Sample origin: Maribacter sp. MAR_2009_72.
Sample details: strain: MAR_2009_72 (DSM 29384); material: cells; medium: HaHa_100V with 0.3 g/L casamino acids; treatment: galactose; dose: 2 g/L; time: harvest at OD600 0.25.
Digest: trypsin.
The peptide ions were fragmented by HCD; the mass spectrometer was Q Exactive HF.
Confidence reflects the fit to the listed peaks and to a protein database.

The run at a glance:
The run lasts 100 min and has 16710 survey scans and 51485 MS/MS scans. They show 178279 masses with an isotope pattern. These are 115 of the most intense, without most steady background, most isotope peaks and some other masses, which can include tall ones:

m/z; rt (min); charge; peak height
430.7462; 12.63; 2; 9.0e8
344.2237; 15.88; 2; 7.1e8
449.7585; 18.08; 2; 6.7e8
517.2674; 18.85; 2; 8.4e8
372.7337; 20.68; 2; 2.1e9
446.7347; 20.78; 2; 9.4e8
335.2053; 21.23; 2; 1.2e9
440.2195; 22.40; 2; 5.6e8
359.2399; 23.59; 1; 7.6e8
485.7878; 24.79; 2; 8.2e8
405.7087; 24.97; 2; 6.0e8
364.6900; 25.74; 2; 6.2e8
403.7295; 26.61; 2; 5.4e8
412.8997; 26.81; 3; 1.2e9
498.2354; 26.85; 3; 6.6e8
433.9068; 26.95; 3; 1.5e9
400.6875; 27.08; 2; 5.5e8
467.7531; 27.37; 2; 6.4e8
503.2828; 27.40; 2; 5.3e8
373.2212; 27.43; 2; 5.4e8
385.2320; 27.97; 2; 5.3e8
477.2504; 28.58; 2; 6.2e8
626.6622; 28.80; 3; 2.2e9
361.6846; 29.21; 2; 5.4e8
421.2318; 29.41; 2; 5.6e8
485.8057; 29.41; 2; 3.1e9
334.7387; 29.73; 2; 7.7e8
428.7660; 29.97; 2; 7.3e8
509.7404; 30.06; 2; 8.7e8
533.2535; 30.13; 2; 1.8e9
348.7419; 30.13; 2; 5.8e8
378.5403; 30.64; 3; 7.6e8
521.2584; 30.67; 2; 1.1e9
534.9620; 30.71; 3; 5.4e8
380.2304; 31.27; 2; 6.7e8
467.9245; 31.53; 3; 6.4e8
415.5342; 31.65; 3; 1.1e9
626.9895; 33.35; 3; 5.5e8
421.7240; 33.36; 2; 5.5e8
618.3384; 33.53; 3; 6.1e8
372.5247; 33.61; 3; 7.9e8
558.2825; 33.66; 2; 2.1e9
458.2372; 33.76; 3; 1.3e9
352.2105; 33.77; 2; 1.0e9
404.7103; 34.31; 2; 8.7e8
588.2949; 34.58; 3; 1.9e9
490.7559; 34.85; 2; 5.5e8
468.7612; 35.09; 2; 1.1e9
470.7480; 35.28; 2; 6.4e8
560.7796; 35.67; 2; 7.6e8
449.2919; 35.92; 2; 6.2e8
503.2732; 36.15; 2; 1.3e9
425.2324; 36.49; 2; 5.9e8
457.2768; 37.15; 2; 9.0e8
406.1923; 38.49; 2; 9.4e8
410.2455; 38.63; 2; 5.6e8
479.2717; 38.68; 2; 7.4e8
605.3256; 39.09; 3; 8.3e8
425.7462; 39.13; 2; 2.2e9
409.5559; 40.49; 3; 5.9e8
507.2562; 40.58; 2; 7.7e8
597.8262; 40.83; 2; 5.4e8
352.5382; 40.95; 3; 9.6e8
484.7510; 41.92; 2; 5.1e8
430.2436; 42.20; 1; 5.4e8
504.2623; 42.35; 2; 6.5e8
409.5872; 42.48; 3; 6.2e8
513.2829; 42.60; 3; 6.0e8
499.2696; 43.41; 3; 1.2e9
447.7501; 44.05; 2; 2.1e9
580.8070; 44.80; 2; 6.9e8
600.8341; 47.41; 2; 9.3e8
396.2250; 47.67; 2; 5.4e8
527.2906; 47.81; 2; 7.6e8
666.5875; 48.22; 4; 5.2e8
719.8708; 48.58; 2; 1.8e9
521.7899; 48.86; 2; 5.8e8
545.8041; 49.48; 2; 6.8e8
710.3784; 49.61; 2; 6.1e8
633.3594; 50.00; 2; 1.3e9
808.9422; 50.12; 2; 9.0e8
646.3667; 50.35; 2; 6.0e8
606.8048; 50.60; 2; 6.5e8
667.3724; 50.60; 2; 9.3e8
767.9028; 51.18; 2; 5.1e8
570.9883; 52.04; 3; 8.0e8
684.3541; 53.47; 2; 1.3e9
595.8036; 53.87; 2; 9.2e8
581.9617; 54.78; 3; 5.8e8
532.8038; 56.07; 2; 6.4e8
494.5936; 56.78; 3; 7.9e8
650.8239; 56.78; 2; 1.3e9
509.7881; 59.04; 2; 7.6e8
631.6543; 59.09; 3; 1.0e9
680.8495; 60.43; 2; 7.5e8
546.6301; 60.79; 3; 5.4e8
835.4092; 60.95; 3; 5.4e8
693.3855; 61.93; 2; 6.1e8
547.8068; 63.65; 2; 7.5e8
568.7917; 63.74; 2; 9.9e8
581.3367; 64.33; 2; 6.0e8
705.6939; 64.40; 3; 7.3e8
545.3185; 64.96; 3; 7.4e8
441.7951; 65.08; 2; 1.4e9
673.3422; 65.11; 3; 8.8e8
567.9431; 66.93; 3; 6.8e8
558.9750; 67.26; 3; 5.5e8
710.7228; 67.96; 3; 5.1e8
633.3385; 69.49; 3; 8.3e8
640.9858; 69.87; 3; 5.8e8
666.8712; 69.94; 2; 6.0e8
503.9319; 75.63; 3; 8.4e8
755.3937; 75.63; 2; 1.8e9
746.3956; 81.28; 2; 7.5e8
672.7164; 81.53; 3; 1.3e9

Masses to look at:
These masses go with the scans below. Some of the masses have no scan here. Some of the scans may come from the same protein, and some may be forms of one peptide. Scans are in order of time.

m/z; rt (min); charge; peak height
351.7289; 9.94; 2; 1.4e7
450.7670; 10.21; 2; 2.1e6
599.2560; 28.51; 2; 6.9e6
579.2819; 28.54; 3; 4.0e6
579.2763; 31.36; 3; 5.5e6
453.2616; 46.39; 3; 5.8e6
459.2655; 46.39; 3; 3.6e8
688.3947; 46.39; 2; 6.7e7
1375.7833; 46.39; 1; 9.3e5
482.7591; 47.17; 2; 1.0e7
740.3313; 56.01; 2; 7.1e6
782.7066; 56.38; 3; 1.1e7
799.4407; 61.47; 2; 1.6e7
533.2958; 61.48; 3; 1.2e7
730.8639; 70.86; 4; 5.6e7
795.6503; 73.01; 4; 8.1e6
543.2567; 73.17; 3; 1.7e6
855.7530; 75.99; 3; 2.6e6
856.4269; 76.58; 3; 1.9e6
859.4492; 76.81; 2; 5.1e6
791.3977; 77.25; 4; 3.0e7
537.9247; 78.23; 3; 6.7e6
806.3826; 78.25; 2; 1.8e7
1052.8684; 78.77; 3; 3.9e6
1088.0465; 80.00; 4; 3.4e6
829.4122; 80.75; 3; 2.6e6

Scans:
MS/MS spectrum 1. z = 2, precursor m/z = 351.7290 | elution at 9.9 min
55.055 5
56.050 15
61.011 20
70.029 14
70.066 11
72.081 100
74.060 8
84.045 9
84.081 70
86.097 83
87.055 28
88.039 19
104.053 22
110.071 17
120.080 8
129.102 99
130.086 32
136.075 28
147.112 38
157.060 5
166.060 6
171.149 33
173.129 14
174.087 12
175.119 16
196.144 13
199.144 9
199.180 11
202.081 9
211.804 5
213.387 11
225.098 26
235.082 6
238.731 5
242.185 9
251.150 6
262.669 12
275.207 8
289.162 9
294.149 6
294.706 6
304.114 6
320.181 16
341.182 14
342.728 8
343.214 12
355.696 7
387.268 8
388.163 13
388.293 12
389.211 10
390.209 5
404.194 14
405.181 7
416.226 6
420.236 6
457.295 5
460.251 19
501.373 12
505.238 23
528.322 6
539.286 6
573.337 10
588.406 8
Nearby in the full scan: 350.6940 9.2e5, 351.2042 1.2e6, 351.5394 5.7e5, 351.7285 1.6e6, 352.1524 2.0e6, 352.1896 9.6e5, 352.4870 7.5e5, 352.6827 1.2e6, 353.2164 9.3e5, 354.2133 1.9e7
ID: no confident match

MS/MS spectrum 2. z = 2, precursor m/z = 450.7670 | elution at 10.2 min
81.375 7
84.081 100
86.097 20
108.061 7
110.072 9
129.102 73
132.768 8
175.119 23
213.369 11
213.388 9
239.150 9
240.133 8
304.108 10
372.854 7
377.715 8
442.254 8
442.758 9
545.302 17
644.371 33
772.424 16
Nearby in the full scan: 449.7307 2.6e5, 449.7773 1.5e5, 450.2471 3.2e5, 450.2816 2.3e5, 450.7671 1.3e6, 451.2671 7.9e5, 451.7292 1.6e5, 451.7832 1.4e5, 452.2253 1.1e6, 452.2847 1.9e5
ID: KQVEQLR
Assignment confidence: high, 90%
Peaks accounted for:
81.375 7 ?
84.081 100 imm. K-NH3
86.097 20 imm. L/I
108.061 7 ?
110.072 9 ?
129.102 73 ?
132.768 8 ?
175.119 23 y1
213.369 11 ?
213.388 9 ?
239.150 9 b2-H2O
240.133 8 b2-NH3
304.108 10 ?
372.854 7 ?
377.715 8 y6-H2O++
442.254 8 parent-NH3++
442.758 9 parent-NH3++ 13C
545.302 17 y4
644.371 33 y5
772.424 16 y6

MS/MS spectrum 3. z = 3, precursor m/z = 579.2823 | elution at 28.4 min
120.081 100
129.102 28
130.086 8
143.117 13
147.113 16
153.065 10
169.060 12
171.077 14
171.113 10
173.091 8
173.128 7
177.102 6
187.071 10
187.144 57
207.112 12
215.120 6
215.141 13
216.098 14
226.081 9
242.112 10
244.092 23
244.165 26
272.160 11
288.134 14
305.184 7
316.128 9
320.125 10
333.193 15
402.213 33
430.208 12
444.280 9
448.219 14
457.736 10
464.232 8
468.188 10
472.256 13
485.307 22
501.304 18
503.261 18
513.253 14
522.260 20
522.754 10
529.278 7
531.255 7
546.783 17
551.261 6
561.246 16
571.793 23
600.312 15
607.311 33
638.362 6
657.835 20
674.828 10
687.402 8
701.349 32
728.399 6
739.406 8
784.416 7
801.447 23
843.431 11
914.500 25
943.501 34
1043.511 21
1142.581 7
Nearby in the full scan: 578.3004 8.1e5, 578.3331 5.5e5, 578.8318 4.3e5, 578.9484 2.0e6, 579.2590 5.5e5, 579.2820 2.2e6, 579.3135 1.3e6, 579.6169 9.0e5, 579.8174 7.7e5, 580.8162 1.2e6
ID: EGFSTAVEADKANGNPK picked at isotope +1
Assignment confidence: very high, 99%
Peaks accounted for:
120.081 100 imm. F
129.102 28 y1-H2O
130.086 8 y1-NH3
143.117 13 ?
147.113 16 y1
153.065 10 ?
169.060 12 b2-H2O
171.077 14 ?
171.113 10 ?
173.091 8 ?
173.128 7 ?
177.102 6 ?
187.071 10 b2
187.144 57 ?
207.112 12 ?
215.120 6 ?
215.141 13 ?
216.098 14 ?
226.081 9 ?
242.112 10 ?
244.092 23 ?
244.165 26 y2
272.160 11 int TAV
288.134 14 ?
305.184 7 ?
316.128 9 b3-H2O
320.125 10 ?
333.193 15 ?
402.213 33 ?
430.208 12 ?
444.280 9 ?
448.219 14 ?
457.736 10 y9++
464.232 8 ?
468.188 10 ?
472.256 13 ?
485.307 22 ?
501.304 18 ?
503.261 18 ?
513.253 14 y10-H2O++
522.260 20 y10++
522.754 10 ?
529.278 7 y5
531.255 7 ?
546.783 17 ?
551.261 6 ?
561.246 16 ?
571.793 23 y11++
600.312 15 y6
607.311 33 y12++
638.362 6 ?
657.835 20 y13++
674.828 10 ?
687.402 8 ?
701.349 32 y14++
728.399 6 y7
739.406 8 ?
784.416 7 ?
801.447 23 ?
843.431 11 y8
914.500 25 ?
943.501 34 ?
1043.511 21 y10
1142.581 7 y11

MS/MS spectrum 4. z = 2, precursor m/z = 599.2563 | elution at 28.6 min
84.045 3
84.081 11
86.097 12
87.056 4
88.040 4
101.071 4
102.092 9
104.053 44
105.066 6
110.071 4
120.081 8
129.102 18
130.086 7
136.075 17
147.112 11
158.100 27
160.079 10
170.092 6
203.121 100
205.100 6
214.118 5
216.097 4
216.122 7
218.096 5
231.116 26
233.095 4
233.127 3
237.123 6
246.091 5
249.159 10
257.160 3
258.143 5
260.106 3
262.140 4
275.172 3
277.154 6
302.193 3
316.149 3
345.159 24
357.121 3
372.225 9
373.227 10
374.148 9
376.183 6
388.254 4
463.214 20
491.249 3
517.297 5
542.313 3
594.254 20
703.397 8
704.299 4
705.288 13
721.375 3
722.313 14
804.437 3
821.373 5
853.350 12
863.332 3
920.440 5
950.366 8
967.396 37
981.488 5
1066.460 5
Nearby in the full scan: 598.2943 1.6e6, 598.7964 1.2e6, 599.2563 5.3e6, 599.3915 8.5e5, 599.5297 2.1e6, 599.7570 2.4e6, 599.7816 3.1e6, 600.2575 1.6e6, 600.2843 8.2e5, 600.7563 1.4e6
ID: MVNMQMSNDK
Assignment confidence: very high, 99%
Peaks accounted for:
84.045 3 imm. Q-NH3
84.081 11 imm. K-NH3
86.097 12 ?
87.056 4 imm. N
88.040 4 imm. D
101.071 4 imm. Q
102.092 9 ?
104.053 44 imm. M
105.066 6 ?
110.071 4 ?
120.081 8 ?
129.102 18 y1-H2O
130.086 7 y1-NH3
136.075 17 ?
147.112 11 y1
158.100 27 ?
160.079 10 ?
170.092 6 ?
203.121 100 a2
205.100 6 ?
214.118 5 int VN
216.097 4 ?
216.122 7 ?
218.096 5 int NM-CO
231.116 26 b2
233.095 4 ?
233.127 3 ?
237.123 6 ?
246.091 5 int NM
249.159 10 ?
257.160 3 ?
258.143 5 ?
260.106 3 int MQ
262.140 4 y2
275.172 3 ?
277.154 6 ?
302.193 3 ?
316.149 3 ?
345.159 24 b3
357.121 3 ?
372.225 9 ?
373.227 10 ?
374.148 9 int NMQ
376.183 6 y3
388.254 4 ?
463.214 20 y4
491.249 3 ?
517.297 5 ?
542.313 3 ?
594.254 20 y5
703.397 8 ?
704.299 4 y6-H2O
705.288 13 y6-NH3
721.375 3 ?
722.313 14 y6
804.437 3 ?
821.373 5 ?
853.350 12 y7
863.332 3 ?
920.440 5 ?
950.366 8 y8-NH3
967.396 37 y8
981.488 5 ?
1066.460 5 y9

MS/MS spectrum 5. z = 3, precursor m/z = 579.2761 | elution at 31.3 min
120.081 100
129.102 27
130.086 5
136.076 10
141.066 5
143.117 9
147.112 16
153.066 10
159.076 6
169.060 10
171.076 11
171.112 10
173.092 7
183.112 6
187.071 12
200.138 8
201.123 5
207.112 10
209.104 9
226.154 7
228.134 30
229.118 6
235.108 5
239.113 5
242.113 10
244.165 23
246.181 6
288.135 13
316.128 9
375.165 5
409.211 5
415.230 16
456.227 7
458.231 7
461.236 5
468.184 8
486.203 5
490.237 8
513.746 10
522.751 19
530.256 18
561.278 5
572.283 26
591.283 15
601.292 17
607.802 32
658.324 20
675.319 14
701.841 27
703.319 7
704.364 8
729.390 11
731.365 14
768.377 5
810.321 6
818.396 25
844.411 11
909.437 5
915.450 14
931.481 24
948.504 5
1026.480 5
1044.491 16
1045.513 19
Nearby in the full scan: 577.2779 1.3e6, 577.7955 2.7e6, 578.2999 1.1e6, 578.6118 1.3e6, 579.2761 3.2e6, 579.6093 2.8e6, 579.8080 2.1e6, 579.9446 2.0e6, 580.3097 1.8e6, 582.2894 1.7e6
ID: EGFSTAVEADKAN[Deamidated]GNPK
Assignment confidence: very high, 98%
Peaks accounted for:
120.081 100 imm. F
129.102 27 y1-H2O
130.086 5 y1-NH3
136.076 10 ?
141.066 5 ?
143.117 9 int AV-CO
147.112 16 y1
153.066 10 ?
159.076 6 a2
169.060 10 b2-H2O
171.076 11 ?
171.112 10 int AV
173.092 7 int TA
183.112 6 ?
187.071 12 b2
200.138 8 int KA
201.123 5 int VE-CO
207.112 10 int FS-CO
209.104 9 ?
226.154 7 y2-H2O
228.134 30 ?
229.118 6 int VE
235.108 5 int FS
239.113 5 ?
242.113 10 ?
244.165 23 y2
246.181 6 ?
288.135 13 ?
316.128 9 b3-H2O
375.165 5 ?
409.211 5 ?
415.230 16 y4
456.227 7 ?
458.231 7 y9++
461.236 5 ?
468.184 8 ?
486.203 5 ?
490.237 8 ?
513.746 10 y10-H2O++
522.751 19 y10++
530.256 18 y5
561.278 5 ?
572.283 26 y11++
591.283 15 ?
601.292 17 y6
607.802 32 y12++
658.324 20 y13++
675.319 14 ?
701.841 27 y14++
703.319 7 ?
704.364 8 ?
729.390 11 y7
731.365 14 ?
768.377 5 ?
810.321 6 ?
818.396 25 ?
844.411 11 y8
909.437 5 ?
915.450 14 y9
931.481 24 ?
948.504 5 ?
1026.480 5 y10-H2O
1044.491 16 y10
1045.513 19 ?

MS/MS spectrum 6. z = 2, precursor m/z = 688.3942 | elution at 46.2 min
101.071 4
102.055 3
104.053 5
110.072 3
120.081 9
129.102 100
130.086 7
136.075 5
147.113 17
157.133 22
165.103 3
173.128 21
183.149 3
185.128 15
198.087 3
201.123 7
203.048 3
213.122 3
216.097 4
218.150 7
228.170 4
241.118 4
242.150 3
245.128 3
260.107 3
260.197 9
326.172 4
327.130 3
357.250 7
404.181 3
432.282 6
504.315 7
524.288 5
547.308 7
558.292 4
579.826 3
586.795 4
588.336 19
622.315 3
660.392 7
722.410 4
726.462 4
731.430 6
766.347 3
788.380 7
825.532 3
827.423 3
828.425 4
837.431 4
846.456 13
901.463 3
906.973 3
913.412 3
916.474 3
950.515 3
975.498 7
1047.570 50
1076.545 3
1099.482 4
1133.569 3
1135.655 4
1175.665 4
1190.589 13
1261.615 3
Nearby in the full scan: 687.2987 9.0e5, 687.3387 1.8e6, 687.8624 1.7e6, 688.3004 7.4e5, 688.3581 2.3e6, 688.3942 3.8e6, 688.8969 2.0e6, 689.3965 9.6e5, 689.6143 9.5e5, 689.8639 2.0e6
ID: TVKPLDYEAVLK
Assignment confidence: very high, 99%
Peaks accounted for:
101.071 4 ?
102.055 3 imm. E
104.053 5 ?
110.072 3 ?
120.081 9 ?
129.102 100 y1-H2O
130.086 7 y1-NH3
136.075 5 imm. Y
147.113 17 y1
157.133 22 ?
165.103 3 ?
173.128 21 a2
183.149 3 ?
185.128 15 ?
198.087 3 ?
201.123 7 b2
203.048 3 ?
213.122 3 ?
216.097 4 ?
218.150 7 ?
228.170 4 ?
241.118 4 ?
242.150 3 ?
245.128 3 ?
260.107 3 ?
260.197 9 y2
326.172 4 int PLD
327.130 3 ?
357.250 7 ?
404.181 3 ?
432.282 6 ?
504.315 7 ?
524.288 5 y9++
547.308 7 ?
558.292 4 ?
579.826 3 y10-NH3++
586.795 4 ?
588.336 19 y10++
622.315 3 ?
660.392 7 ?
722.410 4 y6
726.462 4 ?
731.430 6 ?
766.347 3 ?
788.380 7 ?
825.532 3 ?
827.423 3 ?
828.425 4 ?
837.431 4 y7
846.456 13 ?
901.463 3 ?
906.973 3 ?
913.412 3 ?
916.474 3 ?
950.515 3 y8
975.498 7 ?
1047.570 50 y9
1076.545 3 ?
1099.482 4 ?
1133.569 3 ?
1135.655 4 ?
1175.665 4 y10
1190.589 13 ?
1261.615 3 ?

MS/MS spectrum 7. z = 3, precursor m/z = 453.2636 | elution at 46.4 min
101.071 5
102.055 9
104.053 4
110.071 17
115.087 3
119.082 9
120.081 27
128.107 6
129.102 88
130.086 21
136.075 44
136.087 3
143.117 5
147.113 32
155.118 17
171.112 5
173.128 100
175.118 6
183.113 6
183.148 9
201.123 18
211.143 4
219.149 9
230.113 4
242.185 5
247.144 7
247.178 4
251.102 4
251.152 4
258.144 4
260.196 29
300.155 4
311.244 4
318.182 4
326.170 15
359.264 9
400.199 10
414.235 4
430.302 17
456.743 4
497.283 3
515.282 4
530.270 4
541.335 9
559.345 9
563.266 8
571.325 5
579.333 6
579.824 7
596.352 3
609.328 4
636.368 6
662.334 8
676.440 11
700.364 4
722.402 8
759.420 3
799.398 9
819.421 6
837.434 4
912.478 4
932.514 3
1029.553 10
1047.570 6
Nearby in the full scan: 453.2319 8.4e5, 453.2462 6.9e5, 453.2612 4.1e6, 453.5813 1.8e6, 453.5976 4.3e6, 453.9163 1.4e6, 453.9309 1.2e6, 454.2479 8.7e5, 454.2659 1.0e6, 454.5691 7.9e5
ID: not identified

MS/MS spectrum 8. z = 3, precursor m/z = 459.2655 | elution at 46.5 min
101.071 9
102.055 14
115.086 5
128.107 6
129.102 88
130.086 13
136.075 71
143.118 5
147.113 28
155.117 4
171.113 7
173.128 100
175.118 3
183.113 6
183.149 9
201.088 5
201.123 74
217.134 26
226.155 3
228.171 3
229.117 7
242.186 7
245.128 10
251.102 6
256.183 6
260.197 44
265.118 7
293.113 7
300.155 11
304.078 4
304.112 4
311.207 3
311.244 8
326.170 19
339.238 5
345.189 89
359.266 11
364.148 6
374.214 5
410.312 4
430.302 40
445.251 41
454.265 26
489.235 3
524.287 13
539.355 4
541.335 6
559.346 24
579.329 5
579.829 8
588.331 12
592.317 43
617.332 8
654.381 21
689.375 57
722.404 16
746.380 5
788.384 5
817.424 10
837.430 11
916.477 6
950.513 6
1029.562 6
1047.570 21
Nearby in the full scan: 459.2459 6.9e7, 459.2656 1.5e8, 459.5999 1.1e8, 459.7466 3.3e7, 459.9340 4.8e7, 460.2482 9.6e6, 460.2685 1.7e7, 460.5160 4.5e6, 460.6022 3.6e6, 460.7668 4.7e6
The same neutral mass as scan 6, at another charge and at about the same time. Shared peaks include that scan's y1, y2, y6, y7, y8, y9, y9++ and y10++.
ID: TVKPLDYEAVLK
Assignment confidence: very high, 99%
Peaks accounted for:
101.071 9 ?
102.055 14 imm. E
115.086 5 ?
128.107 6 ?
129.102 88 y1-H2O
130.086 13 y1-NH3
136.075 71 imm. Y
143.118 5 int AV-CO
147.113 28 y1
155.117 4 ?
171.113 7 int AV
173.128 100 a2
175.118 3 ?
183.113 6 b2-H2O
183.149 9 ?
201.088 5 int EA
201.123 74 b2
217.134 26 ?
226.155 3 int KP
228.171 3 int VK
229.117 7 int LD
242.186 7 y2-H2O
245.128 10 ?
251.102 6 ?
256.183 6 ?
260.197 44 y2
265.118 7 int YE-CO
293.113 7 int YE
300.155 11 int EAV
304.078 4 ?
304.112 4 ?
311.207 3 b3-H2O
311.244 8 ?
326.170 19 int PLD
339.238 5 int KPL
345.189 89 ?
359.266 11 y3
364.148 6 int YEA
374.214 5 ?
410.312 4 ?
430.302 40 y4
445.251 41 ?
454.265 26 int KPLD
489.235 3 int PLDY
524.287 13 y9++
539.355 4 b5
541.335 6 y5-H2O
559.346 24 y5
579.329 5 y10-H2O++
579.829 8 y10-NH3++
588.331 12 y10++
592.317 43 ?
617.332 8 ?
654.381 21 b6
689.375 57 ?
722.404 16 y6
746.380 5 ?
788.384 5 ?
817.424 10 ?
837.430 11 y7
916.477 6 ?
950.513 6 y8
1029.562 6 y9-H2O
1047.570 21 y9

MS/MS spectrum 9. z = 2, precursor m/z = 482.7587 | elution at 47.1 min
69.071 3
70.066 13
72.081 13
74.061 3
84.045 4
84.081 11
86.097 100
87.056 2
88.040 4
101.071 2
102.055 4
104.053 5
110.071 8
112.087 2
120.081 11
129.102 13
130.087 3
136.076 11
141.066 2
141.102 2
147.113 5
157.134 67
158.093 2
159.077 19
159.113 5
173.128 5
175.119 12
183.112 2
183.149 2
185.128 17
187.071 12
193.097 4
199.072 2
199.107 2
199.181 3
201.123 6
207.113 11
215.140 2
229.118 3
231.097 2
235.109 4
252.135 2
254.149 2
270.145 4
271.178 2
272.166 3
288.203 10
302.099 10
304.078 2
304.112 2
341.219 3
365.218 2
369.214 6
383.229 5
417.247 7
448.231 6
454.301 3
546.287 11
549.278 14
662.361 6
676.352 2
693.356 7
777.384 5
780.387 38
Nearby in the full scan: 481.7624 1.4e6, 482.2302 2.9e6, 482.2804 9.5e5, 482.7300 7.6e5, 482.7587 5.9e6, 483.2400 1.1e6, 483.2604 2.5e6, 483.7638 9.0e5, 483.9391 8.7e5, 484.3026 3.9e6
ID: AISFEELR
Assignment confidence: high, 95%
Peaks accounted for:
69.071 3 ?
70.066 13 ?
72.081 13 ?
74.061 3 ?
84.045 4 imm. E-H2O
84.081 11 ?
86.097 100 imm. L/I
87.056 2 ?
88.040 4 ?
101.071 2 ?
102.055 4 imm. E
104.053 5 ?
110.071 8 ?
112.087 2 imm. R-NH3
120.081 11 imm. F
129.102 13 ?
130.087 3 ?
136.076 11 ?
141.066 2 ?
141.102 2 ?
147.113 5 ?
157.134 67 a2
158.093 2 y1-NH3
159.077 19 ?
159.113 5 ?
173.128 5 int IS-CO
175.119 12 y1
183.112 2 int IS-H2O
183.149 2 ?
185.128 17 b2
187.071 12 ?
193.097 4 ?
199.072 2 ?
199.107 2 ?
199.181 3 ?
201.123 6 int IS
207.113 11 int SF-CO
215.140 2 ?
229.118 3 ?
231.097 2 ?
235.109 4 int SF
252.135 2 ?
254.149 2 b3-H2O
270.145 4 ?
271.178 2 y2-NH3
272.166 3 ?
288.203 10 y2
302.099 10 ?
304.078 2 ?
304.112 2 ?
341.219 3 ?
365.218 2 ?
369.214 6 ?
383.229 5 ?
417.247 7 y3
448.231 6 ?
454.301 3 ?
546.287 11 y4
549.278 14 ?
662.361 6 ?
676.352 2 ?
693.356 7 y5
777.384 5 ?
780.387 38 y6

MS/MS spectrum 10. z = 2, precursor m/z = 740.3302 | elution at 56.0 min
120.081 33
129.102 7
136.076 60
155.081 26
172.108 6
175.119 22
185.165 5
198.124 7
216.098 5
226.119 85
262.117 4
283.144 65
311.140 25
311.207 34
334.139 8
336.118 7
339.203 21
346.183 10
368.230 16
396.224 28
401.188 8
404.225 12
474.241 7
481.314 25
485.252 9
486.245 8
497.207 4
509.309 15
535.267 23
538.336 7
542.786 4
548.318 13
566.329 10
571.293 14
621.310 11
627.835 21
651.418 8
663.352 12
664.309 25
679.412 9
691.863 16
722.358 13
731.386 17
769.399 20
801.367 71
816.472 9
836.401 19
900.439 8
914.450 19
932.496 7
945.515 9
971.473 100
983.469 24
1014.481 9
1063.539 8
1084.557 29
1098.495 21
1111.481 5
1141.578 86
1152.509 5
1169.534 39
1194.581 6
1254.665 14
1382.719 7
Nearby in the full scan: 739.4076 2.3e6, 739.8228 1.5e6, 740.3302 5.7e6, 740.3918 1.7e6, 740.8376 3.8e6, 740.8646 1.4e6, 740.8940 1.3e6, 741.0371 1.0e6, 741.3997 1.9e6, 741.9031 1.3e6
ID: YFADFNTFQGNR
Assignment confidence: high, 90%
Protein: SusC/RagA family protein (CJ263_04540, A0A223V2P5, Maribacter cobaltidurans)
Peaks accounted for:
120.081 33 imm. F
129.102 7 ?
136.076 60 imm. Y
155.081 26 ?
172.108 6 ?
175.119 22 y1
185.165 5 ?
198.124 7 ?
216.098 5 ?
226.119 85 ?
262.117 4 ?
283.144 65 a2
311.140 25 b2
311.207 34 ?
334.139 8 int FAD
336.118 7 ?
339.203 21 ?
346.183 10 y3
368.230 16 ?
396.224 28 ?
401.188 8 ?
404.225 12 ?
474.241 7 y4
481.314 25 ?
485.252 9 ?
486.245 8 ?
497.207 4 b4
509.309 15 ?
535.267 23 ?
538.336 7 ?
542.786 4 ?
548.318 13 ?
566.329 10 ?
571.293 14 ?
621.310 11 y5
627.835 21 ?
651.418 8 ?
663.352 12 ?
664.309 25 ?
679.412 9 ?
691.863 16 ?
722.358 13 y6
731.386 17 ?
769.399 20 ?
801.367 71 ?
816.472 9 ?
836.401 19 y7
900.439 8 ?
914.450 19 ?
932.496 7 ?
945.515 9 ?
971.473 100 ?
983.469 24 y8
1014.481 9 ?
1063.539 8 ?
1084.557 29 ?
1098.495 21 y9
1111.481 5 ?
1141.578 86 ?
1152.509 5 y10-NH3
1169.534 39 y10
1194.581 6 ?
1254.665 14 ?
1382.719 7 ?

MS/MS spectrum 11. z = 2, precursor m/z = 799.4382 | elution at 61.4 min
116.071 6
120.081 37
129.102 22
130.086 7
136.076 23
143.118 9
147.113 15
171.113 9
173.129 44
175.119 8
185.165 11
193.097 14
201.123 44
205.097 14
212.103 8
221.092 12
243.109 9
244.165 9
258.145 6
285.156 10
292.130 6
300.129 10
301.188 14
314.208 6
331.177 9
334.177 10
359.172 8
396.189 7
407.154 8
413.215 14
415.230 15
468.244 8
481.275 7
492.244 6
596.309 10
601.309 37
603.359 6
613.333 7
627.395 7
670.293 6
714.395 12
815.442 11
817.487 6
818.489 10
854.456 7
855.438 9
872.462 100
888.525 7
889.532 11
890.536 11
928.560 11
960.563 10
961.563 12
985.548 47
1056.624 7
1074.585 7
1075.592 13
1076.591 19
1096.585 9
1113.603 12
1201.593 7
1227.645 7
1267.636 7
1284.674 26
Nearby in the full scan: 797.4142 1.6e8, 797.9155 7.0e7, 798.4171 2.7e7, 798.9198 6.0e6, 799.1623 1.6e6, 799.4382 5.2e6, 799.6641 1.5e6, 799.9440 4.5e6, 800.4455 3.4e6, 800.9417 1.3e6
ID: SILGNQIGTIWNGPK
Assignment confidence: very high, 99%
Peaks accounted for:
116.071 6 ?
120.081 37 ?
129.102 22 y1-H2O
130.086 7 y1-NH3
136.076 23 ?
143.118 9 int LG-CO
147.113 15 y1
171.113 9 int LG
173.129 44 a2
175.119 8 ?
185.165 11 ?
193.097 14 ?
201.123 44 b2
205.097 14 ?
212.103 8 ?
221.092 12 ?
243.109 9 int NQ
244.165 9 y2
258.145 6 ?
285.156 10 int LGN
292.130 6 ?
300.129 10 int GNQ
301.188 14 y3
314.208 6 b3
331.177 9 ?
334.177 10 ?
359.172 8 ?
396.189 7 ?
407.154 8 ?
413.215 14 int LGNQ
415.230 15 y4
468.244 8 b5-NH3
481.275 7 ?
492.244 6 ?
596.309 10 b6-NH3
601.309 37 y5
603.359 6 ?
613.333 7 b6
627.395 7 ?
670.293 6 ?
714.395 12 y6
815.442 11 y7
817.487 6 ?
818.489 10 ?
854.456 7 y8-H2O
855.438 9 y8-NH3
872.462 100 y8
888.525 7 ?
889.532 11 ?
890.536 11 ?
928.560 11 ?
960.563 10 ?
961.563 12 ?
985.548 47 y9
1056.624 7 ?
1074.585 7 ?
1075.592 13 ?
1076.591 19 ?
1096.585 9 y10-NH3
1113.603 12 y10
1201.593 7 ?
1227.645 7 y11
1267.636 7 y12-NH3
1284.674 26 y12

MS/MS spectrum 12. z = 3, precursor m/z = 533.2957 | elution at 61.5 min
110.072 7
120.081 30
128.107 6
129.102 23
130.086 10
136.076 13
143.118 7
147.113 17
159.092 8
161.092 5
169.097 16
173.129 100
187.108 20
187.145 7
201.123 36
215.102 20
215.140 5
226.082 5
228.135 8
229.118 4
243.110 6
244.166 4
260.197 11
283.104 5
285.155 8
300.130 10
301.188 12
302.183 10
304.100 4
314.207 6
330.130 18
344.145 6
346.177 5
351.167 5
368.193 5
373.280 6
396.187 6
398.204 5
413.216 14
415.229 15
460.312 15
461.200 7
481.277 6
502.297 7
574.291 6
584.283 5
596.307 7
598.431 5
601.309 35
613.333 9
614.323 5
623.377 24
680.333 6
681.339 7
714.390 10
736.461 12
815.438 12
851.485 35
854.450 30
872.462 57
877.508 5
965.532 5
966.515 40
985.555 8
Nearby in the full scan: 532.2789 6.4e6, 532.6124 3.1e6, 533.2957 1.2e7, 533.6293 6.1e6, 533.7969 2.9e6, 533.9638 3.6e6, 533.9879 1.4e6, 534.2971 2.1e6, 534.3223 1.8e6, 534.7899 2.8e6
The same neutral mass as scan 11, at another charge and at about the same time. The peaks in common include that scan's y2, y3, y4, y5, y6, y7, y8 and y9.
ID: SILGNQIGTIWNGPK
Assignment confidence: very high, 99%
Peaks accounted for:
110.072 7 ?
120.081 30 ?
128.107 6 ?
129.102 23 y1-H2O
130.086 10 y1-NH3
136.076 13 ?
143.118 7 ?
147.113 17 y1
159.092 8 imm. W
161.092 5 ?
169.097 16 ?
173.129 100 a2
187.108 20 ?
187.145 7 int TI-CO
201.123 36 b2
215.102 20 ?
215.140 5 int TI
226.082 5 ?
228.135 8 ?
229.118 4 ?
243.110 6 int NQ
244.166 4 y2
260.197 11 ?
283.104 5 ?
285.155 8 int LGN
300.130 10 int GNQ
301.188 12 y3
302.183 10 ?
304.100 4 ?
314.207 6 b3
330.130 18 ?
344.145 6 ?
346.177 5 ?
351.167 5 ?
368.193 5 ?
373.280 6 ?
396.187 6 ?
398.204 5 y4-NH3
413.216 14 int LGNQ
415.229 15 y4
460.312 15 ?
461.200 7 ?
481.277 6 ?
502.297 7 ?
574.291 6 ?
584.283 5 y5-NH3
596.307 7 b6-NH3
598.431 5 ?
601.309 35 y5
613.333 9 b6
614.323 5 y11++
623.377 24 ?
680.333 6 ?
681.339 7 ?
714.390 10 y6
736.461 12 ?
815.438 12 y7
851.485 35 ?
854.450 30 y8-H2O
872.462 57 y8
877.508 5 ?
965.532 5 ?
966.515 40 ?
985.555 8 y9

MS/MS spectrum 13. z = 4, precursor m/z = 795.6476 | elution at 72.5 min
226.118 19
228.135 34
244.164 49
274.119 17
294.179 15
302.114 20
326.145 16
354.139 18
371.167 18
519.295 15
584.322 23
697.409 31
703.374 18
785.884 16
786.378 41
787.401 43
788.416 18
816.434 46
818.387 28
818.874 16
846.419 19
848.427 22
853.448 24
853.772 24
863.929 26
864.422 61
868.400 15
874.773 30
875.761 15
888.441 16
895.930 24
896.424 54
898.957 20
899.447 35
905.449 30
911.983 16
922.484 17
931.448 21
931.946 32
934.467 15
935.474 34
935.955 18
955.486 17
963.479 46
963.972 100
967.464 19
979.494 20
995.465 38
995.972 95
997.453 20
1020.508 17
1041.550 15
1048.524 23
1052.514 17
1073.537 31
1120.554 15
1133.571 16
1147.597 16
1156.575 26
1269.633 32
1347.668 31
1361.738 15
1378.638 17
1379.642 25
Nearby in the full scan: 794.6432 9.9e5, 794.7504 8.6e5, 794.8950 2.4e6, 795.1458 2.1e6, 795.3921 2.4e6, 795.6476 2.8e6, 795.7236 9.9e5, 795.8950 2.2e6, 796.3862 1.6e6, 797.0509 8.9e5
ID: KPLNMILDDGGDLTNM[Oxidation]VLDKYPEMAAGIK picked at isotope +1
Assignment confidence: low, 55%
Lower-ranked matches: KPLNMILDDGGDLTN[Deamidated]M[Oxidation]VLDKYPEMAAGIK (very low, 10%); something unlisted (very low, 35%)
Peaks accounted for, taking the likeliest candidate:
226.118 19 ?
228.135 34 ?
244.164 49 ?
274.119 17 ?
294.179 15 ?
302.114 20 ?
326.145 16 ?
354.139 18 ?
371.167 18 ?
519.295 15 ?
584.322 23 b5
697.409 31 b6
703.374 18 ?
785.884 16 ?
786.378 41 ?
787.401 43 ?
788.416 18 ?
816.434 46 y8
818.387 28 ?
818.874 16 ?
846.419 19 ?
848.427 22 y15++
853.448 24 ?
853.772 24 ?
863.929 26 ?
864.422 61 ?
868.400 15 ?
874.773 30 ?
875.761 15 ?
888.441 16 ?
895.930 24 ?
896.424 54 ?
898.957 20 y16++
899.447 35 ?
905.449 30 ?
911.983 16 ?
922.484 17 ?
931.448 21 ?
931.946 32 ?
934.467 15 ?
935.474 34 ?
935.955 18 ?
955.486 17 y17++
963.479 46 ?
963.972 100 ?
967.464 19 ?
979.494 20 y9
995.465 38 ?
995.972 95 ?
997.453 20 ?
1020.508 17 ?
1041.550 15 ?
1048.524 23 ?
1052.514 17 ?
1073.537 31 ?
1120.554 15 ?
1133.571 16 ?
1147.597 16 ?
1156.575 26 ?
1269.633 32 b12
1347.668 31 ?
1361.738 15 ?
1378.638 17 ?
1379.642 25 ?

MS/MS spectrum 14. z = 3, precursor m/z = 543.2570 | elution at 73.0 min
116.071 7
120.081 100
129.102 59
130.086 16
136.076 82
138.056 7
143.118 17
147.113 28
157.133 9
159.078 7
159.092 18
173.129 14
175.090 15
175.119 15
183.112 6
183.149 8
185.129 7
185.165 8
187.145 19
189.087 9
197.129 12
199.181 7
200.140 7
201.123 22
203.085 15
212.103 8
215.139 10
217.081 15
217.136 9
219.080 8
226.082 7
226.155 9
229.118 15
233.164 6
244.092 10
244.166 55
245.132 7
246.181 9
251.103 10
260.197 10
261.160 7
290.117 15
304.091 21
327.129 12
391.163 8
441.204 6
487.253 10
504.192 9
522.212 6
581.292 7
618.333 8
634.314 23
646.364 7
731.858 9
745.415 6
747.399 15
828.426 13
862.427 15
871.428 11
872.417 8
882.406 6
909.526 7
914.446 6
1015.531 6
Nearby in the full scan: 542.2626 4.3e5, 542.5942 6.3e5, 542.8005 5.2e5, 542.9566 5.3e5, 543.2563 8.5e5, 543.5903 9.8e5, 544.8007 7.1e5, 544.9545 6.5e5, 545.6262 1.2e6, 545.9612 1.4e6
ID: AM[Oxidation]AMTMLDLFQDPK
Assignment confidence: moderate, 80%
Lower-ranked matches: AMAM[Oxidation]TMLDLFQDPK (very low, 15%)
Peaks accounted for, taking the likeliest candidate:
116.071 7 ?
120.081 100 imm. F
129.102 59 y1-H2O
130.086 16 y1-NH3
136.076 82 ?
138.056 7 ?
143.118 17 ?
147.113 28 y1
157.133 9 ?
159.078 7 ?
159.092 18 ?
173.129 14 ?
175.090 15 ?
175.119 15 ?
183.112 6 ?
183.149 8 ?
185.129 7 ?
185.165 8 ?
187.145 19 ?
189.087 9 ?
197.129 12 ?
199.181 7 ?
200.140 7 ?
201.123 22 ?
203.085 15 ?
212.103 8 ?
215.139 10 ?
217.081 15 ?
217.136 9 ?
219.080 8 b2
226.082 7 ?
226.155 9 y2-H2O
229.118 15 ?
233.164 6 ?
244.092 10 ?
244.166 55 y2
245.132 7 ?
246.181 9 ?
251.103 10 ?
260.197 10 ?
261.160 7 ?
290.117 15 b3
304.091 21 ?
327.129 12 ?
391.163 8 int FQD
441.204 6 ?
487.253 10 y4
504.192 9 b5-H2O
522.212 6 b5
581.292 7 ?
618.333 8 ?
634.314 23 y5
646.364 7 ?
731.858 9 ?
745.415 6 ?
747.399 15 y6
828.426 13 ?
862.427 15 y7
871.428 11 ?
872.417 8 ?
882.406 6 ?
909.526 7 ?
914.446 6 ?
1015.531 6 ?

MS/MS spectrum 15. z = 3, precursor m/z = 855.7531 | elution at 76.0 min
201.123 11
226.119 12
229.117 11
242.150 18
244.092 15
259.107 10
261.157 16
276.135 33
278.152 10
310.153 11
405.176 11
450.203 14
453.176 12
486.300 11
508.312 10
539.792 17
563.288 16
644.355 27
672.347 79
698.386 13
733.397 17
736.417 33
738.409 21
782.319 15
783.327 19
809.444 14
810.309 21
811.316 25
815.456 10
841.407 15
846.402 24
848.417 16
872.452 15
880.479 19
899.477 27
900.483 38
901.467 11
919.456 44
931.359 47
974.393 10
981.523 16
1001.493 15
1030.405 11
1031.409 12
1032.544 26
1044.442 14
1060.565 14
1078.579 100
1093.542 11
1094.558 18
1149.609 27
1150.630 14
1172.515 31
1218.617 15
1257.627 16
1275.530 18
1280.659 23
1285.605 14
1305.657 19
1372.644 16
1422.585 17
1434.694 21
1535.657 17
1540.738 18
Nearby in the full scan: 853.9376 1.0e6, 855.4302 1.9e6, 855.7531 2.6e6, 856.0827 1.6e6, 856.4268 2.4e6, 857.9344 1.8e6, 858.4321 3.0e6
ID: NEDTQDLDIQIMAPTAATEFTLK
Assignment confidence: very high, 99%
Peaks accounted for:
201.123 11 ?
226.119 12 ?
229.117 11 ?
242.150 18 ?
244.092 15 b2
259.107 10 ?
261.157 16 ?
276.135 33 ?
278.152 10 ?
310.153 11 ?
405.176 11 ?
450.203 14 ?
453.176 12 ?
486.300 11 ?
508.312 10 y4
539.792 17 y10++
563.288 16 ?
644.355 27 ?
672.347 79 ?
698.386 13 ?
733.397 17 ?
736.417 33 ?
738.409 21 y6
782.319 15 ?
783.327 19 ?
809.444 14 y7
810.309 21 ?
811.316 25 ?
815.456 10 ?
841.407 15 ?
846.402 24 ?
848.417 16 ?
872.452 15 ?
880.479 19 y8
899.477 27 ?
900.483 38 ?
901.467 11 ?
919.456 44 ?
931.359 47 b8
974.393 10 ?
981.523 16 y9
1001.493 15 ?
1030.405 11 ?
1031.409 12 ?
1032.544 26 ?
1044.442 14 b9
1060.565 14 y10-H2O
1078.579 100 y10
1093.542 11 ?
1094.558 18 ?
1149.609 27 y11
1150.630 14 ?
1172.515 31 b10
1218.617 15 ?
1257.627 16 ?
1275.530 18 ?
1280.659 23 y12
1285.605 14 b11
1305.657 19 ?
1372.644 16 ?
1422.585 17 ?
1434.694 21 ?
1535.657 17 ?
1540.738 18 ?

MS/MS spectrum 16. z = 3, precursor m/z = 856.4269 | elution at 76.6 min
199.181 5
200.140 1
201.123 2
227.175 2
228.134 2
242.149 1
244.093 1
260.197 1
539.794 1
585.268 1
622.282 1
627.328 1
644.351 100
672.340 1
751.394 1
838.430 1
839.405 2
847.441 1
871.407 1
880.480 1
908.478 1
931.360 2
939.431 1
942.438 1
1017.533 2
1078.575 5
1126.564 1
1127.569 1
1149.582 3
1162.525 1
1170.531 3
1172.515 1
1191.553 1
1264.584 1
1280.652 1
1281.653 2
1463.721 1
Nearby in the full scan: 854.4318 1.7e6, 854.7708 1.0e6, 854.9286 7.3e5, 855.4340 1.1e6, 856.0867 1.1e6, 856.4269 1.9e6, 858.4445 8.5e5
ID: NEDTQDLDIQIMAPTAATEFTLK picked at isotope +2
Assignment confidence: high, 90%
Peaks accounted for:
199.181 5 ?
200.140 1 ?
201.123 2 ?
227.175 2 ?
228.134 2 ?
242.149 1 ?
244.093 1 b2
260.197 1 y2
539.794 1 y10++
585.268 1 ?
622.282 1 ?
627.328 1 ?
644.351 100 ?
672.340 1 ?
751.394 1 ?
838.430 1 ?
839.405 2 ?
847.441 1 ?
871.407 1 ?
880.480 1 y8
908.478 1 ?
931.360 2 b8
939.431 1 ?
942.438 1 ?
1017.533 2 ?
1078.575 5 y10
1126.564 1 ?
1127.569 1 ?
1149.582 3 ?
1162.525 1 ?
1170.531 3 ?
1172.515 1 b10
1191.553 1 ?
1264.584 1 ?
1280.652 1 y12
1281.653 2 y12 13C
1463.721 1 ?

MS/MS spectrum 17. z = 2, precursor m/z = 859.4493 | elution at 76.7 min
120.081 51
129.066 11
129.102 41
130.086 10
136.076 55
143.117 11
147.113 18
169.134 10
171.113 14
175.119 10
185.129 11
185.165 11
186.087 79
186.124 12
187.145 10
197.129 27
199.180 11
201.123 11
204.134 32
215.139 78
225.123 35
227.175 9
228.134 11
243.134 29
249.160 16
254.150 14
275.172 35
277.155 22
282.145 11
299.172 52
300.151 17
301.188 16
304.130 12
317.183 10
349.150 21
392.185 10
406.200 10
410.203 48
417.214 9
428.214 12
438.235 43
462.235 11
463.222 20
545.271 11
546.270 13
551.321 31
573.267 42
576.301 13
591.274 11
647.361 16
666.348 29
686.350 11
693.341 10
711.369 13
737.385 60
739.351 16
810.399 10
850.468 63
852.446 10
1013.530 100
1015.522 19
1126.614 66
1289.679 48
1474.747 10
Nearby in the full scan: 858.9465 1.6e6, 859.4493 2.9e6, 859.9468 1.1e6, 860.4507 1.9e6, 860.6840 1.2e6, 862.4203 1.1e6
ID: ELGQYLYLADLYAGK picked at isotope +1
Assignment confidence: very high, 99%
Protein: SusC/RagA family protein (CJ263_04540, A0A223V2P5, Maribacter cobaltidurans)
Peaks accounted for:
120.081 51 ?
129.066 11 int AG
129.102 41 y1-H2O
130.086 10 y1-NH3
136.076 55 imm. Y
143.117 11 int LG-CO
147.113 18 y1
169.134 10 ?
171.113 14 int LG
175.119 10 ?
185.129 11 int LA
185.165 11 ?
186.087 79 int GQ
186.124 12 y2-H2O
187.145 10 ?
197.129 27 ?
199.180 11 ?
201.123 11 ?
204.134 32 y2
215.139 78 a2
225.123 35 b2-H2O
227.175 9 ?
228.134 11 ?
243.134 29 b2
249.160 16 int YL-CO
254.150 14 ?
275.172 35 y3
277.155 22 int YL
282.145 11 b3-H2O
299.172 52 int LGQ
300.151 17 b3
301.188 16 ?
304.130 12 ?
317.183 10 ?
349.150 21 int GQY
392.185 10 int DLY
406.200 10 ?
410.203 48 b4-H2O
417.214 9 ?
428.214 12 b4
438.235 43 y4
462.235 11 int LGQY
463.222 20 int YLAD
545.271 11 ?
546.270 13 ?
551.321 31 y5
573.267 42 b5-H2O
576.301 13 ?
591.274 11 b5
647.361 16 ?
666.348 29 y6
686.350 11 b6-H2O
693.341 10 ?
711.369 13 ?
737.385 60 y7
739.351 16 ?
810.399 10 ?
850.468 63 y8
852.446 10 ?
1013.530 100 y9
1015.522 19 ?
1126.614 66 y10
1289.679 48 y11
1474.747 10 y13

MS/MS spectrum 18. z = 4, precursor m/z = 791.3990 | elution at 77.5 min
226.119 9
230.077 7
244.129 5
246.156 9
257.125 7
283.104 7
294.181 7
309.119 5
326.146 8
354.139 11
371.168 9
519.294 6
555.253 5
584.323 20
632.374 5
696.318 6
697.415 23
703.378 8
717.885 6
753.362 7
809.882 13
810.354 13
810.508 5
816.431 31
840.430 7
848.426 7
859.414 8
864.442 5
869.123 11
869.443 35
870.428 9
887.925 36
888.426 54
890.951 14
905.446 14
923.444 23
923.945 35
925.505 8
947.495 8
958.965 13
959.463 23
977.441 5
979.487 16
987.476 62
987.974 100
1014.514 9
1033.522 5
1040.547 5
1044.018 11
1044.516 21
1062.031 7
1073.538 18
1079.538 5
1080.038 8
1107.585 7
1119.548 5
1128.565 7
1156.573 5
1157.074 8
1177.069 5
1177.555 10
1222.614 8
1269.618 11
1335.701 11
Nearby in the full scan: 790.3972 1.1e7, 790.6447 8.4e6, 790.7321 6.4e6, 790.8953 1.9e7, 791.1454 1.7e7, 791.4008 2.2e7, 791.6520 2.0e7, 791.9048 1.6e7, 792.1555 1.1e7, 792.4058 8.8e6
ID: KPLNMILDDGGDLTNMVLDKYPEMAAGIK
Assignment confidence: very high, 99%
Peaks accounted for:
226.119 9 ?
230.077 7 int DGG
244.129 5 ?
246.156 9 ?
257.125 7 ?
283.104 7 ?
294.181 7 ?
309.119 5 ?
326.146 8 ?
354.139 11 ?
371.168 9 ?
519.294 6 ?
555.253 5 ?
584.323 20 b5
632.374 5 ?
696.318 6 ?
697.415 23 b6
703.378 8 ?
717.885 6 y13++
753.362 7 ?
809.882 13 ?
810.354 13 ?
810.508 5 ?
816.431 31 y8
840.430 7 y15++
848.426 7 ?
859.414 8 ?
864.442 5 ?
869.123 11 ?
869.443 35 ?
870.428 9 ?
887.925 36 ?
888.426 54 ?
890.951 14 y16++
905.446 14 b17-H2O++
923.444 23 ?
923.945 35 ?
925.505 8 ?
947.495 8 y17++
958.965 13 ?
959.463 23 ?
977.441 5 ?
979.487 16 y9
987.476 62 ?
987.974 100 ?
1014.514 9 ?
1033.522 5 y19++
1040.547 5 b9
1044.018 11 ?
1044.516 21 ?
1062.031 7 y20++
1073.538 18 ?
1079.538 5 ?
1080.038 8 ?
1107.585 7 y10
1119.548 5 y21++
1128.565 7 ?
1156.573 5 ?
1157.074 8 ?
1177.069 5 y22++
1177.555 10 ?
1222.614 8 y11
1269.618 11 b12
1335.701 11 y12

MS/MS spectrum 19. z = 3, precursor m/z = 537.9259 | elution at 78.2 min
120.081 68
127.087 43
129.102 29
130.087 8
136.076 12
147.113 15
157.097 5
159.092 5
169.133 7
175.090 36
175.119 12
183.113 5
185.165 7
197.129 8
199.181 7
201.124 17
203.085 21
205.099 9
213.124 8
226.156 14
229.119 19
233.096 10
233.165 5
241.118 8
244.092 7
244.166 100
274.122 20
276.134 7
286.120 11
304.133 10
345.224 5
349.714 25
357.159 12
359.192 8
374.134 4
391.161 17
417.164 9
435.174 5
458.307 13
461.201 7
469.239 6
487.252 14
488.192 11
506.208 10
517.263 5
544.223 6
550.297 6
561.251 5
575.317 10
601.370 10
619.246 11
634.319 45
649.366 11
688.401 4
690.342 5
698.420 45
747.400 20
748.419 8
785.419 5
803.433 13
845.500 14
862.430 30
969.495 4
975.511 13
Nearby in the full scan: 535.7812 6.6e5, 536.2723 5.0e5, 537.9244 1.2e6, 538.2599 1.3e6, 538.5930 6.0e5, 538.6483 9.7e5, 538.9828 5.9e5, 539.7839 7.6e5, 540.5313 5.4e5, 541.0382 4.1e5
ID: AMAMTMLDLFQDPK
Assignment confidence: very high, 99%
Peaks accounted for:
120.081 68 imm. F
127.087 43 ?
129.102 29 y1-H2O
130.087 8 y1-NH3
136.076 12 ?
147.113 15 y1
157.097 5 ?
159.092 5 ?
169.133 7 ?
175.090 36 a2
175.119 12 ?
183.113 5 ?
185.165 7 ?
197.129 8 ?
199.181 7 ?
201.124 17 int LD-CO
203.085 21 b2
205.099 9 int MT-CO
213.124 8 ?
226.156 14 y2-H2O
229.119 19 int LD
233.096 10 int MT
233.165 5 ?
241.118 8 ?
244.092 7 int QD
244.166 100 y2
274.122 20 b3
276.134 7 int FQ
286.120 11 int AMT-H2O
304.133 10 int AMT
345.224 5 ?
349.714 25 ?
357.159 12 ?
359.192 8 y3
374.134 4 ?
391.161 17 int FQD
417.164 9 ?
435.174 5 int MAMT
458.307 13 ?
461.201 7 ?
469.239 6 y4-H2O
487.252 14 y4
488.192 11 ?
506.208 10 b5
517.263 5 ?
544.223 6 ?
550.297 6 ?
561.251 5 ?
575.317 10 ?
601.370 10 ?
619.246 11 b6-H2O
634.319 45 y5
649.366 11 ?
688.401 4 ?
690.342 5 ?
698.420 45 ?
747.400 20 y6
748.419 8 ?
785.419 5 ?
803.433 13 ?
845.500 14 ?
862.430 30 y7
969.495 4 ?
975.511 13 y8

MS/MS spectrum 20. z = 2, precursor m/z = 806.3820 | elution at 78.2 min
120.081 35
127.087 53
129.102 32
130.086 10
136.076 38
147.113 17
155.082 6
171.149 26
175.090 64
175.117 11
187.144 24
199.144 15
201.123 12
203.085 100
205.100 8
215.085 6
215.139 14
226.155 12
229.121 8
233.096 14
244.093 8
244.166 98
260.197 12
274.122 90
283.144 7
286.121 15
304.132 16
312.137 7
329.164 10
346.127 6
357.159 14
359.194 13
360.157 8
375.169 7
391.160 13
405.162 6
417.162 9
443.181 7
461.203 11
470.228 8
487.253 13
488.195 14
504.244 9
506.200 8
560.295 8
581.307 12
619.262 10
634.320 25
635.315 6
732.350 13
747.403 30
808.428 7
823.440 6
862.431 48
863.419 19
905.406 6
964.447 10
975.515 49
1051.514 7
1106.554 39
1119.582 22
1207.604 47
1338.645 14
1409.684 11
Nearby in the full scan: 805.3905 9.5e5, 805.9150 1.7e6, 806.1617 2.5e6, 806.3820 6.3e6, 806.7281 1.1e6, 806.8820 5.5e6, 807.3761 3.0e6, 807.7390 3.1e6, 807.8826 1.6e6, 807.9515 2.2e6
Same neutral mass as scan 19, in a different charge state and at about the same time. Recurring here: that scan's y1, y2, y3, y4, y5, y6, y7 and y8.
ID: AMAMTMLDLFQDPK
Assignment confidence: very high, 99%
Peaks accounted for:
120.081 35 imm. F
127.087 53 ?
129.102 32 y1-H2O
130.086 10 y1-NH3
136.076 38 ?
147.113 17 y1
155.082 6 ?
171.149 26 ?
175.090 64 a2
175.117 11 ?
187.144 24 ?
199.144 15 ?
201.123 12 ?
203.085 100 b2
205.100 8 int MT-CO
215.085 6 int MT-H2O
215.139 14 ?
226.155 12 y2-H2O
229.121 8 ?
233.096 14 int MT
244.093 8 int QD
244.166 98 y2
260.197 12 ?
274.122 90 b3
283.144 7 ?
286.121 15 int AMT-H2O
304.132 16 int AMT
312.137 7 ?
329.164 10 ?
346.127 6 ?
357.159 14 ?
359.194 13 y3
360.157 8 int MLD
375.169 7 ?
391.160 13 int FQD
405.162 6 b4
417.162 9 ?
443.181 7 ?
461.203 11 int TMLD
470.228 8 y4-NH3
487.253 13 y4
488.195 14 b5-H2O
504.244 9 int DLFQ
506.200 8 ?
560.295 8 ?
581.307 12 ?
619.262 10 ?
634.320 25 y5
635.315 6 ?
732.350 13 ?
747.403 30 y6
808.428 7 ?
823.440 6 ?
862.431 48 y7
863.419 19 ?
905.406 6 ?
964.447 10 ?
975.515 49 y8
1051.514 7 ?
1106.554 39 y9
1119.582 22 ?
1207.604 47 y10
1338.645 14 y11
1409.684 11 y12

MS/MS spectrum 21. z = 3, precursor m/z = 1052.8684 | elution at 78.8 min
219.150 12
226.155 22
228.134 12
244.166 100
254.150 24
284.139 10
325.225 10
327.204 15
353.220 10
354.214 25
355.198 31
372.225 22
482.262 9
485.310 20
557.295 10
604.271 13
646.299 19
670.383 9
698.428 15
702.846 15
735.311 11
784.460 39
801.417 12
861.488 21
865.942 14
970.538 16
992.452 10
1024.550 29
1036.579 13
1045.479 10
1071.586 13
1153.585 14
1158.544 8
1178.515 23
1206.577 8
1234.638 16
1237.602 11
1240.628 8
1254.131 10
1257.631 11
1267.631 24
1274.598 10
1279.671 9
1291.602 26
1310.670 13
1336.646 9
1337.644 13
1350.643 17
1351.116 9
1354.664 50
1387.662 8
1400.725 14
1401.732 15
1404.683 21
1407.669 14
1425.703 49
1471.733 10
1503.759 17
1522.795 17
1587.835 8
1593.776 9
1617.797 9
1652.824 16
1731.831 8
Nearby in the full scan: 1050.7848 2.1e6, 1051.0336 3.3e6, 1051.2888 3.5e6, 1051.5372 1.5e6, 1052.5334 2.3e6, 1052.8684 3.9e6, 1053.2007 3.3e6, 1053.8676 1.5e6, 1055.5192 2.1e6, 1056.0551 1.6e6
ID: FVNNEMKEGELLVNLASNEYYNVLQPK picked at isotope +1
Assignment confidence: very high, 99%
Peaks accounted for:
219.150 12 a2
226.155 22 y2-H2O
228.134 12 int NL
244.166 100 y2
254.150 24 ?
284.139 10 ?
325.225 10 ?
327.204 15 int LVN
353.220 10 ?
354.214 25 y3-H2O
355.198 31 y3-NH3
372.225 22 y3
482.262 9 ?
485.310 20 y4
557.295 10 ?
604.271 13 b5
646.299 19 b11++
670.383 9 ?
698.428 15 y6
702.846 15 b12++
735.311 11 b6
784.460 39 ?
801.417 12 ?
861.488 21 y7
865.942 14 b15++
970.538 16 ?
992.452 10 b8
1024.550 29 y8
1036.579 13 ?
1045.479 10 ?
1071.586 13 ?
1153.585 14 y9
1158.544 8 ?
1178.515 23 b10
1206.577 8 ?
1234.638 16 ?
1237.602 11 ?
1240.628 8 ?
1254.131 10 ?
1257.631 11 ?
1267.631 24 y10
1274.598 10 ?
1279.671 9 ?
1291.602 26 b11
1310.670 13 ?
1336.646 9 y11-H2O
1337.644 13 y11-NH3
1350.643 17 ?
1351.116 9 ?
1354.664 50 y11
1387.662 8 b12-NH3
1400.725 14 ?
1401.732 15 ?
1404.683 21 b12
1407.669 14 ?
1425.703 49 y12
1471.733 10 ?
1503.759 17 b13
1522.795 17 ?
1587.835 8 ?
1593.776 9 ?
1617.797 9 b14
1652.824 16 y14
1731.831 8 ?

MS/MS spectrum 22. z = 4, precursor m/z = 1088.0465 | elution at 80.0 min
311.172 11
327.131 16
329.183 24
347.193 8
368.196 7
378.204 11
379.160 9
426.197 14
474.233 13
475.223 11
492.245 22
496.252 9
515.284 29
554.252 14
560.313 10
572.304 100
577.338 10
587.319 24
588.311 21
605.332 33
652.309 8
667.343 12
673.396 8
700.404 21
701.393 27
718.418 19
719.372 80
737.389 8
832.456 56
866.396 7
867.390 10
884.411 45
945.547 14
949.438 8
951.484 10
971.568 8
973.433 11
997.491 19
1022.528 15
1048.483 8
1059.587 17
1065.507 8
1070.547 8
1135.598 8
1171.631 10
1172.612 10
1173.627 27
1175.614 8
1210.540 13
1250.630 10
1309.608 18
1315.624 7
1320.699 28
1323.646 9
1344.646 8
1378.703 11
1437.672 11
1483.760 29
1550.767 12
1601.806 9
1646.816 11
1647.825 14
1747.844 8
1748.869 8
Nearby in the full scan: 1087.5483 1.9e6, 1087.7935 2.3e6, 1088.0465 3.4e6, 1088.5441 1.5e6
ID: not identified

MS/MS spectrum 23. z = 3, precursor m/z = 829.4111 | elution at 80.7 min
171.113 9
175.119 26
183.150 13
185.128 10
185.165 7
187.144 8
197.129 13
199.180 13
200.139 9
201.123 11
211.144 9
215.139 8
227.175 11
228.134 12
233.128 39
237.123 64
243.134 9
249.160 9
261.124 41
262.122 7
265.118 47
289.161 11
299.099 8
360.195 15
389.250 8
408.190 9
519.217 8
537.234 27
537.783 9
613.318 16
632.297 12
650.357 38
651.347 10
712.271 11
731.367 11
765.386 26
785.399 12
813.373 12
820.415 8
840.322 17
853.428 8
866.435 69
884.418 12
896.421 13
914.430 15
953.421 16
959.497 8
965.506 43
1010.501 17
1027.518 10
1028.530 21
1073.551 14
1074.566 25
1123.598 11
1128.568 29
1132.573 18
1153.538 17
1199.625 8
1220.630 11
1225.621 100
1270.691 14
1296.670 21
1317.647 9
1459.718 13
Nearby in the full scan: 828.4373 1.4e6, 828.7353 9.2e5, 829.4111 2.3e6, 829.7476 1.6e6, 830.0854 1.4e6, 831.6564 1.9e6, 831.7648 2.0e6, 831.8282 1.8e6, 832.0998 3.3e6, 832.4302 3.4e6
ID: TYLPYFELYAPYVTDNFTIR
Assignment confidence: very high, 99%
Peaks accounted for:
171.113 9 ?
175.119 26 y1
183.150 13 int LP-CO
185.128 10 ?
185.165 7 ?
187.144 8 int TI-CO
197.129 13 int TI-H2O
199.180 13 ?
200.139 9 ?
201.123 11 int VT
211.144 9 int LP
215.139 8 int TI
227.175 11 ?
228.134 12 ?
233.128 39 int PY-CO
237.123 64 a2
243.134 9 int EL
249.160 9 ?
261.124 41 int PY
262.122 7 ?
265.118 47 b2
289.161 11 ?
299.099 8 ?
360.195 15 b3-H2O
389.250 8 y3
408.190 9 int PYF
519.217 8 ?
537.234 27 int PYFE
537.783 9 ?
613.318 16 y10++
632.297 12 ?
650.357 38 y5
651.347 10 ?
712.271 11 ?
731.367 11 ?
765.386 26 y6
785.399 12 ?
813.373 12 ?
820.415 8 ?
840.322 17 ?
853.428 8 ?
866.435 69 y7
884.418 12 ?
896.421 13 b7-H2O
914.430 15 b7
953.421 16 ?
959.497 8 ?
965.506 43 y8
1010.501 17 ?
1027.518 10 b8
1028.530 21 ?
1073.551 14 ?
1074.566 25 ?
1123.598 11 ?
1128.568 29 y9
1132.573 18 ?
1153.538 17 ?
1199.625 8 ?
1220.630 11 ?
1225.621 100 y10
1270.691 14 ?
1296.670 21 y11
1317.647 9 ?
1459.718 13 y12

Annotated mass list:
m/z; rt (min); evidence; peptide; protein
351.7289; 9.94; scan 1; no label; -
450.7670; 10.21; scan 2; KQVEQLR; -
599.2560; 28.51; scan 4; MVNMQMSNDK; -
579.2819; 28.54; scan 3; EGFSTAVEADKANGNPK picked at isotope +1; -
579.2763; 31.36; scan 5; EGFSTAVEADKAN[Deamidated]GNPK; -
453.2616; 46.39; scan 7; no label; -
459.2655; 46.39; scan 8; TVKPLDYEAVLK; -
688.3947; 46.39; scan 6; TVKPLDYEAVLK; -
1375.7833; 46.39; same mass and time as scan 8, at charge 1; TVKPLDYEAVLK; -
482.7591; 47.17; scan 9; AISFEELR; -
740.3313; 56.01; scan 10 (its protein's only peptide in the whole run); YFADFNTFQGNR; SusC/RagA family protein (A0A223V2P5) (rests on one peptide)
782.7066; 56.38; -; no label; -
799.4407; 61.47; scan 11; SILGNQIGTIWNGPK; -
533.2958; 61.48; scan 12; SILGNQIGTIWNGPK; -
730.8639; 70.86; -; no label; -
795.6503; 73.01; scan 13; KPLNMILDDGGDLTNM[Oxidation]VLDKYPEMAAGIK picked at isotope +1 (uncertain); -
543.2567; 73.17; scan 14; AM[Oxidation]AMTMLDLFQDPK (site uncertain); -
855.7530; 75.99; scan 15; NEDTQDLDIQIMAPTAATEFTLK; -
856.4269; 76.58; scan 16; NEDTQDLDIQIMAPTAATEFTLK picked at isotope +2; -
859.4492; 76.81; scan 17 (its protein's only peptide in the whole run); ELGQYLYLADLYAGK picked at isotope +1; SusC/RagA family protein (A0A223V2P5) (rests on one peptide)
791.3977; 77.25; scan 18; KPLNMILDDGGDLTNMVLDKYPEMAAGIK; -
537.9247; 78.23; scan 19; AMAMTMLDLFQDPK; -
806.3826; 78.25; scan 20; AMAMTMLDLFQDPK; -
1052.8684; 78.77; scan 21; FVNNEMKEGELLVNLASNEYYNVLQPK picked at isotope +1; -
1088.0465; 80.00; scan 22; no label; -
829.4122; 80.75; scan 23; TYLPYFELYAPYVTDNFTIR; -

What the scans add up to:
- Scans 10 and 17: 2 peptides of SusC/RagA family protein (CJ263_04540, A0A223V2P5, Maribacter cobaltidurans). These scans cover residues 255-269 and 923-934 of its 1065 residues.